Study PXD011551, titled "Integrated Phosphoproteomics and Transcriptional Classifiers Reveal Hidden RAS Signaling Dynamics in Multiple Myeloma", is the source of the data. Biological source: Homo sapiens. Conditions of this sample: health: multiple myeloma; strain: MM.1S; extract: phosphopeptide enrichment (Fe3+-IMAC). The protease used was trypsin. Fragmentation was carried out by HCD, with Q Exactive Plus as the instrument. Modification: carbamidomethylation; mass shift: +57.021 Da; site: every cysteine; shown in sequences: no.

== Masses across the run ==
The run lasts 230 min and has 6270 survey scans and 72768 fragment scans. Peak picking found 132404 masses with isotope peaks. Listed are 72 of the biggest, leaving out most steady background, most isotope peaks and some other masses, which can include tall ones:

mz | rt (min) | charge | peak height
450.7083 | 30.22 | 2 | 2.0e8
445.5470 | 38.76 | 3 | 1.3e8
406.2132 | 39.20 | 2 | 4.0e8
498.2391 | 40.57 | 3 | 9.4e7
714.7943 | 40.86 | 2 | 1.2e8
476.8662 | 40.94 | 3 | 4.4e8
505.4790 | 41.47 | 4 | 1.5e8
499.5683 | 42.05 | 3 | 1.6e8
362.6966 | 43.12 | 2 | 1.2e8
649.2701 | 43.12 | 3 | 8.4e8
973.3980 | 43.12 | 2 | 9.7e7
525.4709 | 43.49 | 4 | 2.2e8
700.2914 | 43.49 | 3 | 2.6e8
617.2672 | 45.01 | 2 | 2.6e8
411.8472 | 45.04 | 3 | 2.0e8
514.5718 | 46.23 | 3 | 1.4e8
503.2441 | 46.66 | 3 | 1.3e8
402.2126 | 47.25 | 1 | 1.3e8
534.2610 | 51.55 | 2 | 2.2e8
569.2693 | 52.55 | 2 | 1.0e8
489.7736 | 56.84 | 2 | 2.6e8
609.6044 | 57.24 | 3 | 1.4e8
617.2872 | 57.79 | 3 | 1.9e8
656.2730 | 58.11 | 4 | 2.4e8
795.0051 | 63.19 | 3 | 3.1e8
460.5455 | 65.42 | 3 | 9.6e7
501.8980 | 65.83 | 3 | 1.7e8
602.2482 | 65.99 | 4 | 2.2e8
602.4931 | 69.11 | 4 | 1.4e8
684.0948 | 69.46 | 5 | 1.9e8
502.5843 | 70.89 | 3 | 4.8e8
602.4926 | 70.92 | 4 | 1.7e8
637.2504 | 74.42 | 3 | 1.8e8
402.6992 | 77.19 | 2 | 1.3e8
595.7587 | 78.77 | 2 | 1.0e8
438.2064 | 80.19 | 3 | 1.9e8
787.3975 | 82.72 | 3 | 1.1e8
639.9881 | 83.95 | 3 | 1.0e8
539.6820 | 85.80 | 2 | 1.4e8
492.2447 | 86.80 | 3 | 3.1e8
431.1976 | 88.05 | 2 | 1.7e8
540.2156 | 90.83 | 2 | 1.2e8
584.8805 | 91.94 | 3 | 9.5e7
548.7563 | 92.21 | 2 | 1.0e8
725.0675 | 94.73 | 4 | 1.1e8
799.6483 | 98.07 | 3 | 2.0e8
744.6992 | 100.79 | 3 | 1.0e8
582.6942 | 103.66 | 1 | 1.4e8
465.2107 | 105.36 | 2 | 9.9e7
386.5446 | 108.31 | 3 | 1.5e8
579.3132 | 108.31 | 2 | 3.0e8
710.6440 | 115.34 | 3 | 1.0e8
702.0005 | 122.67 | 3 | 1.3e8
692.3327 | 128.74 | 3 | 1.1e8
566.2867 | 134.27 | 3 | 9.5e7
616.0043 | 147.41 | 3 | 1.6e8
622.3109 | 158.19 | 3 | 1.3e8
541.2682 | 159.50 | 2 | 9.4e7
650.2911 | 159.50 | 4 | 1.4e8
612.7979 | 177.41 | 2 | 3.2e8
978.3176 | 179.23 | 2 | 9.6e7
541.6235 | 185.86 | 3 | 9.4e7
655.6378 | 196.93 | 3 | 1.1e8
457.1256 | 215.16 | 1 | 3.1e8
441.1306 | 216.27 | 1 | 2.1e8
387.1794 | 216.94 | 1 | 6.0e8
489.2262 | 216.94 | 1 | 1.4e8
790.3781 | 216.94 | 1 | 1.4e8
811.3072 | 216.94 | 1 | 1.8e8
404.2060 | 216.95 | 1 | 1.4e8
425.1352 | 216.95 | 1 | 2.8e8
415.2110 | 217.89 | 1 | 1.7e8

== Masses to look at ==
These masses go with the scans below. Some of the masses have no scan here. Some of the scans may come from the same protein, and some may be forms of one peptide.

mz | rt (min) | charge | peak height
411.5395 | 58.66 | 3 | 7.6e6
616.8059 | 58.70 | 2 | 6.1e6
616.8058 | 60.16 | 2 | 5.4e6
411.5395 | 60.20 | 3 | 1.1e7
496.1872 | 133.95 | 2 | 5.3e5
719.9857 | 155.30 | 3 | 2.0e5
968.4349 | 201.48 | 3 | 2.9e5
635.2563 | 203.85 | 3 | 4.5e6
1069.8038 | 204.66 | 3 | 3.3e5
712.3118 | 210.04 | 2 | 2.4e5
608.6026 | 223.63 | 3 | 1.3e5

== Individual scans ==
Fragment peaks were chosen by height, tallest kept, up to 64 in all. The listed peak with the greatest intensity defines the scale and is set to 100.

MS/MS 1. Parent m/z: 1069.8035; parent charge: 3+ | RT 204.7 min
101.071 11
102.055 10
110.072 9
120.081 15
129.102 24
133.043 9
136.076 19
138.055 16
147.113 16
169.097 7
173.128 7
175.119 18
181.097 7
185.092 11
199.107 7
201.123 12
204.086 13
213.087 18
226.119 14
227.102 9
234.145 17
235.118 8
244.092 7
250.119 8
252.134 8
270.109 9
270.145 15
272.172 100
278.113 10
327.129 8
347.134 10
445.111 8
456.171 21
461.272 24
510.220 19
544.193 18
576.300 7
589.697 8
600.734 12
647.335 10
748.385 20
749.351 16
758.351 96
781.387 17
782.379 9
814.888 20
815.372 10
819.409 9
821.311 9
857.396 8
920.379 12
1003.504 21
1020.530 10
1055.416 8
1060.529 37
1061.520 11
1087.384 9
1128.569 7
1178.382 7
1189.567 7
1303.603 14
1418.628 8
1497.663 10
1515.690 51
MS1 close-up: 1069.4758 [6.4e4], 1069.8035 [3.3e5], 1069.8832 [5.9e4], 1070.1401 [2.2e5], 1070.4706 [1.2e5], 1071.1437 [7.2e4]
Shortlist:
* NYS(+79.97)PTEM(+15.99)VCISSLLPDGGEGPSATAN(+0.98)GGLSK at M+1 (prob. 90%)
Assignments: 102.055 = Imm-E, 129.102 = y1-H2O, 133.043 = Imm-C(cam), 136.076 = Imm-Y, 147.113 = y1, 173.128 = IS-CO internal, 181.097 = PT-H2O internal, 185.092 = PS internal, 199.107 = PT internal, 201.123 = IS internal, 213.087 = PD internal, 234.145 = y2, 244.092 = GGE internal, 250.119 = a2, 270.109 = PDG internal, 278.113 = b2, 327.129 = PDGG internal, 347.134 = b3-H3PO4, 445.111 = b3, 456.171 = PDGGE internal, 461.272 = y5, 576.300 = y6, 647.335 = y7, 748.385 = y8, 749.351 = y17-H2O 2+, 758.351 = y17 2+, 814.888 = y18 2+, 819.409 = y9, 821.311 = b7-H3PO4, 920.379 = b8-H3PO4, 1003.504 = y11, 1060.529 = y12, 1178.382 = b9, 1189.567 = y13, 1303.603 = y15, 1418.628 = y16, 1497.663 = y17-H2O, 1515.690 = y17

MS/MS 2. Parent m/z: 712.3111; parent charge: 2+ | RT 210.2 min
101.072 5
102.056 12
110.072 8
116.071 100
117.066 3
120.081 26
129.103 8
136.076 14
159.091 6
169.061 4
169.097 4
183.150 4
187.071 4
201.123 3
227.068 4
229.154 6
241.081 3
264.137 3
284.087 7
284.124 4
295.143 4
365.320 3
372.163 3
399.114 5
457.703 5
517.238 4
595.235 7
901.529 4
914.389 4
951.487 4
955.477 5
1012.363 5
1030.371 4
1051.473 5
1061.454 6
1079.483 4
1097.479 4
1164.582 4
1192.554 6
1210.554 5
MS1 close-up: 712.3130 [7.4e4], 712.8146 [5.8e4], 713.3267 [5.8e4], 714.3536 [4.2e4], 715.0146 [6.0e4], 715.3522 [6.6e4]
Shortlist:
* EGDDLTLHS(+79.97)FLP (prob. 60%)
* EGDDLT(+79.97)LHSFLP (prob. 30%)
These differ only in where the modification sits.
Assignments for the leading candidate: 102.056 = a1, 110.072 = Imm-H, 116.071 = y1, 120.081 = Imm-F, 169.061 = b2-H2O, 187.071 = b2, 229.154 = y2, 284.087 = b3-H2O, 399.114 = b4-H2O, 1030.371 = b9-H2O, 1097.479 = b10-H3PO4, 1210.554 = b11-H3PO4

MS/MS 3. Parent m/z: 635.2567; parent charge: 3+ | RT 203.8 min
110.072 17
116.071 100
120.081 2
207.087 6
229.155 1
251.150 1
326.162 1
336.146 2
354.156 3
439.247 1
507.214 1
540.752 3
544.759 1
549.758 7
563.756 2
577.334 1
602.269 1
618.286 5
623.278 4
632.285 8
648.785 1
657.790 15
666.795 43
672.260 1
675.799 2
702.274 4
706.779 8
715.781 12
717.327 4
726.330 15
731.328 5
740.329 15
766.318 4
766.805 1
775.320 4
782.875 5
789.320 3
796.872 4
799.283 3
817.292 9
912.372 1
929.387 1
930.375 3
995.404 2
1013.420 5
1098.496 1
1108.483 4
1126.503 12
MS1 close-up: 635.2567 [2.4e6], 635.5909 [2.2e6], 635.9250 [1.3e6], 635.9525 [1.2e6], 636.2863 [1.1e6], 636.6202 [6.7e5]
Shortlist:
* EDREGDDLT(+79.97)LHS(+79.97)FLP (prob. 99%)
Assignments: 110.072 = Imm-H, 116.071 = y1, 120.081 = Imm-F, 229.155 = y2, 251.150 = LH internal, 507.214 = b9-H3PO4 2+, 563.756 = b10-H3PO4 2+, 632.285 = b11-H3PO4 2+, 672.260 = b11-H2O 2+, 702.274 = b6, 715.781 = b12-H3PO4 2+, 789.320 = b13-H3PO4 2+, 799.283 = b7-H2O, 817.292 = b7, 912.372 = b8-H2O, 930.375 = b8, 1013.420 = b9-H3PO4, 1126.503 = b10-H3PO4

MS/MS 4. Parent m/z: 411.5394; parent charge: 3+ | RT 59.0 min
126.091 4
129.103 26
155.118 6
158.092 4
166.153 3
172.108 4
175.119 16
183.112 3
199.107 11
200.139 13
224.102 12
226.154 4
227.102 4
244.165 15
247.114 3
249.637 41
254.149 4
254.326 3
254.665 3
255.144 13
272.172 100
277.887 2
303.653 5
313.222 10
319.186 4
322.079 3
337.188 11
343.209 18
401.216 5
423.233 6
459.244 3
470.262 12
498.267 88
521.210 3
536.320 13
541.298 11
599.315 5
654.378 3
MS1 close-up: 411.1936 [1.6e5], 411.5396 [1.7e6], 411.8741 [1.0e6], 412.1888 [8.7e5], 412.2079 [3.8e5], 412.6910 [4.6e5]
Shortlist:
* AKS(+79.97)PGLTPEPR (prob. 99%)
Assignments: 158.092 = y1-NH3, 175.119 = y1, 183.112 = b2-NH3, 199.107 = TP internal, 200.139 = b2, 227.102 = PE internal, 249.637 = y4 2+, 255.144 = y2-NH3, 272.172 = y2, 319.186 = b7-H3PO4 2+, 322.079 = S(+79.97)PG internal, 401.216 = y3, 423.233 = b5-H3PO4, 498.267 = y4, 521.210 = b5, 536.320 = b6-H3PO4, 599.315 = y5

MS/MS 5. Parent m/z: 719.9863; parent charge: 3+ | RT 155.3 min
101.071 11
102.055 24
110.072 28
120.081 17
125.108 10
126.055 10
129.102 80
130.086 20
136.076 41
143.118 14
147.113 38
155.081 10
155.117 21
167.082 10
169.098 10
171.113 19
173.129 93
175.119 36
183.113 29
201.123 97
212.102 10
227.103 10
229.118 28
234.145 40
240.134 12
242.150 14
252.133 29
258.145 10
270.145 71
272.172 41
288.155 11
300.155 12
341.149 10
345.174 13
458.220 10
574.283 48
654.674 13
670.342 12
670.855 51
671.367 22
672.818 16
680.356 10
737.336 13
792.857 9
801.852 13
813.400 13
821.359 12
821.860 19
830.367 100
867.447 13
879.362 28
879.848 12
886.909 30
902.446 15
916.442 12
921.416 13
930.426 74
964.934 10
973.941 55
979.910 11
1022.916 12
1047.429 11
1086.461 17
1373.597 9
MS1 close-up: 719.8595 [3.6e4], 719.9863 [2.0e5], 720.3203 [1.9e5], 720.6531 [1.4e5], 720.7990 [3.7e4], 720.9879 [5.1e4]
Shortlist:
* LSSLGEEMREDGLS(+79.97)PNESK (prob. 99%)
Assignments: 102.055 = Imm-E, 129.102 = y1-H2O, 130.086 = y1-NH3, 143.118 = LG-CO internal, 147.113 = y1, 171.113 = LG internal, 173.129 = a2, 183.113 = b2-H2O, 201.123 = b2, 212.102 = PN internal, 234.145 = y2, 240.134 = SLG-H2O internal, 258.145 = SLG internal, 270.145 = b3-H2O, 288.155 = b3, 300.155 = LGE internal, 345.174 = y3-H2O, 574.283 = y5, 672.818 = y12-H3PO4 2+, 737.336 = y13-H3PO4 2+, 801.852 = y14-H3PO4 2+, 830.367 = y15-H3PO4 2+, 879.362 = y15 2+, 886.909 = y16-H3PO4 2+, 930.426 = y17-H3PO4 2+, 973.941 = y18-H3PO4 2+

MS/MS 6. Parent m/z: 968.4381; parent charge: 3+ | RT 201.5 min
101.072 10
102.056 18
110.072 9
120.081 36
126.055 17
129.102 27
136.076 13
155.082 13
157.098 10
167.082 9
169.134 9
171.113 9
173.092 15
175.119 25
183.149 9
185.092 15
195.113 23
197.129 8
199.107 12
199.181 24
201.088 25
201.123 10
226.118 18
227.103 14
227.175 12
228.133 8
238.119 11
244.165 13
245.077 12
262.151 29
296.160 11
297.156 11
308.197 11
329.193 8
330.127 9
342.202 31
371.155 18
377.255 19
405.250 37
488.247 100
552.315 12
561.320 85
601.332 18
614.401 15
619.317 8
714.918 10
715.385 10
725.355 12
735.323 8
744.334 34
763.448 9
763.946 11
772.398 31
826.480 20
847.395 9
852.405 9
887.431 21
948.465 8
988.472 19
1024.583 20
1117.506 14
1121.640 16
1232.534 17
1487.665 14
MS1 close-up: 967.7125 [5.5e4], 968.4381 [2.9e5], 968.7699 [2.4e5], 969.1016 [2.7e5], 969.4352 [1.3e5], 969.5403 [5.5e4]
Shortlist:
* LLDLSDSTSVAS(+79.97)FPSADETDGNLPESR (prob. 20%)
* LLDLS(+79.97)DSTSVASFPSADETDGNLPESR (prob. 20%)
* LLDLSDS(+79.97)TSVASFPSADETDGNLPESR (prob. 20%)
* LLDLSDSTS(+79.97)VASFPSADETDGNLPESR (prob. 20%)
These differ only in where the modification sits.
Assignments for the leading candidate: 102.056 = Imm-E, 120.081 = Imm-F, 175.119 = y1, 199.181 = a2, 227.175 = b2, 262.151 = y2, 342.202 = b3, 371.155 = PSAD internal, 488.247 = y4, 601.332 = y5, 735.323 = y14-H2O 2+, 744.334 = y14 2+, 772.398 = y7, 887.431 = y8, 988.472 = y9, 1117.506 = y10, 1232.534 = y11, 1487.665 = y14

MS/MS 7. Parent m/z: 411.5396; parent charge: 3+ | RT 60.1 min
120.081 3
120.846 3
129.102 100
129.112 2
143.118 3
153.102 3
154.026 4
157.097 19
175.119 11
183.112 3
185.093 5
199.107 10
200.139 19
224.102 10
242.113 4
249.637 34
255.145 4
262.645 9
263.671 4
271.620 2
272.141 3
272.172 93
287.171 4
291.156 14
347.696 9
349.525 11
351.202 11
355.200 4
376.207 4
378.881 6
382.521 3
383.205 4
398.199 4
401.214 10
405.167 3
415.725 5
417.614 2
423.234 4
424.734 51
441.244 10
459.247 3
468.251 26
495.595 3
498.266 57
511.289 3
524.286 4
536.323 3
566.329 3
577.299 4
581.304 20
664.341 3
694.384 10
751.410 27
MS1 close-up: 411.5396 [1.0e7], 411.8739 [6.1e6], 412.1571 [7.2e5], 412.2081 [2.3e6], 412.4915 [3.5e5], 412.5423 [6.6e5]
Same precursor as scan 4. A modification may sit on another residue here, which would move the fragments between the two sites. Recurring here: scan 4's b2, y1, y2, y3, y4 and y4 2+.
Shortlist:
* AKSPGLT(+79.97)PEPR (prob. 99%)
Assignments: 129.112 = Imm-R, 157.097 = SP-CO internal, 175.119 = y1, 183.112 = b2-NH3, 185.093 = SP internal, 200.139 = b2, 224.102 = SPG-H2O internal, 242.113 = SPG internal, 249.637 = y4 2+, 255.145 = y2-NH3, 272.172 = y2, 287.171 = b3, 291.156 = y5-H3PO4 2+, 347.696 = y6-H3PO4 2+, 355.200 = SPGL internal, 376.207 = y7-H3PO4 2+, 378.881 = precursor-H3PO4 3+, 383.205 = y3-H2O, 401.214 = y3, 423.234 = b5-H2O, 424.734 = y8-H3PO4 2+, 441.244 = b5, 468.251 = y9-H3PO4 2+, 498.266 = y4, 536.323 = b6-H2O, 581.304 = y5-H3PO4, 694.384 = y6-H3PO4, 751.410 = y7-H3PO4

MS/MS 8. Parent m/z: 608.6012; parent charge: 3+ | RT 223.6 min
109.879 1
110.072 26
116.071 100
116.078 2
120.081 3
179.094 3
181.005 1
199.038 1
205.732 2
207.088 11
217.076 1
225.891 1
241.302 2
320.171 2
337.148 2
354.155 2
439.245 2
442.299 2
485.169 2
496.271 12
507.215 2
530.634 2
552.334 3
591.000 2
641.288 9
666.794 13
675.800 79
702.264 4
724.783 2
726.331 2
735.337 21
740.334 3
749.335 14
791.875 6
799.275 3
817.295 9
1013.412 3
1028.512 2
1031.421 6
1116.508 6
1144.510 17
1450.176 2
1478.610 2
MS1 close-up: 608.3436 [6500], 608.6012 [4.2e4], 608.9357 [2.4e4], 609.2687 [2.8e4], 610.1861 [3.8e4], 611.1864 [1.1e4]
Relative to scan 3, this peptide measures about 79.97 Da lighter. Shared peaks include that scan's b6, b7 and y1.
Shortlist:
* EDREGDDLTLHS(+79.97)FLP (prob. 99%)
Assignments: 110.072 = Imm-H, 116.071 = y1, 120.081 = Imm-F, 507.215 = b9-H2O 2+, 641.288 = b11 2+, 675.800 = b12-H3PO4 2+, 702.264 = b6, 724.783 = b12 2+, 749.335 = b13-H3PO4 2+, 799.275 = b7-H2O, 817.295 = b7, 1013.412 = b9-H2O, 1031.421 = b9, 1116.508 = a10, 1144.510 = b10

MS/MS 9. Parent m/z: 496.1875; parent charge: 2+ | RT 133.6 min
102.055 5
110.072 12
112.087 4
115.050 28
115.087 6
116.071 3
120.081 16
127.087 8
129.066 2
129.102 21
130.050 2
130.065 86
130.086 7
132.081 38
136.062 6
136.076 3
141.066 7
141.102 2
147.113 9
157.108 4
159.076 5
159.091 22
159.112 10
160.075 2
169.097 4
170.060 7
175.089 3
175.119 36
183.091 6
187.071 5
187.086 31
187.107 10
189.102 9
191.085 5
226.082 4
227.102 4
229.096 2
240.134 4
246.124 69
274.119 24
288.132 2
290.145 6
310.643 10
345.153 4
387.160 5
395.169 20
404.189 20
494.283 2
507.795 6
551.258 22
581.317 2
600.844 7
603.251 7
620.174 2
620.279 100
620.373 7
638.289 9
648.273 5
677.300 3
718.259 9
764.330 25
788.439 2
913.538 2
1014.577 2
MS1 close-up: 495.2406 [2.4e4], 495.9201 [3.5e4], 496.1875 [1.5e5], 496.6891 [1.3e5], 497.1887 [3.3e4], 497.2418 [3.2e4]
Shortlist:
* SWS(+79.97)FNDR (prob. 99%)
Assignments: 112.087 = Imm-R-NH3, 120.081 = Imm-F, 157.108 = y1-H2O, 159.091 = Imm-W, 175.119 = y1, 246.124 = a2, 274.119 = b2, 290.145 = y2, 310.643 = y5-H3PO4 2+, 387.160 = y3-NH3, 404.189 = y3, 551.258 = y4, 620.279 = y5-H3PO4, 718.259 = y5

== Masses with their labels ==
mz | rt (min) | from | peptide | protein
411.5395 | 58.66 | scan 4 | AKS(+79.97)PGLTPEPR | SELPLG
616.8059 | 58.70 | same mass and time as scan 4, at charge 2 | AKS(+79.97)PGLTPEPR | SELPLG
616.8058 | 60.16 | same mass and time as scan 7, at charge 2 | AKSPGLT(+79.97)PEPR | SELPLG
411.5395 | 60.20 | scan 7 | AKSPGLT(+79.97)PEPR | SELPLG
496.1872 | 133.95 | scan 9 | SWS(+79.97)FNDR | KCNQ5 (or a close relative)
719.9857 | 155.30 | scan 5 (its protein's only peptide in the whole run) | LSSLGEEMREDGLS(+79.97)PNESK | S100PBP (rests on one peptide)
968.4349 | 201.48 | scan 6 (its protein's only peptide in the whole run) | LLDLSDSTSVAS(+79.97)FPSADETDGNLPESR (site uncertain) | ROCK1 (rests on one peptide)
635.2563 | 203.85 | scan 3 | EDREGDDLT(+79.97)LHS(+79.97)FLP | SELPLG
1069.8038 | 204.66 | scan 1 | NYS(+79.97)PTEM(+15.99)VCISSLLPDGGEGPSATAN(+0.98)GGLSK at M+1 | SELPLG
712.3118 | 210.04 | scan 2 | EGDDLTLHS(+79.97)FLP (site uncertain) | SELPLG
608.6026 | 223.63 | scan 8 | EDREGDDLTLHS(+79.97)FLP | SELPLG

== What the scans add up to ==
- Scans 1, 2, 3, 4, 7 and 8: 4 peptides of P-selectin glycoprotein ligand 1 (SELPLG, Q14242). These scans cover residues 356-412 of its 412 residues.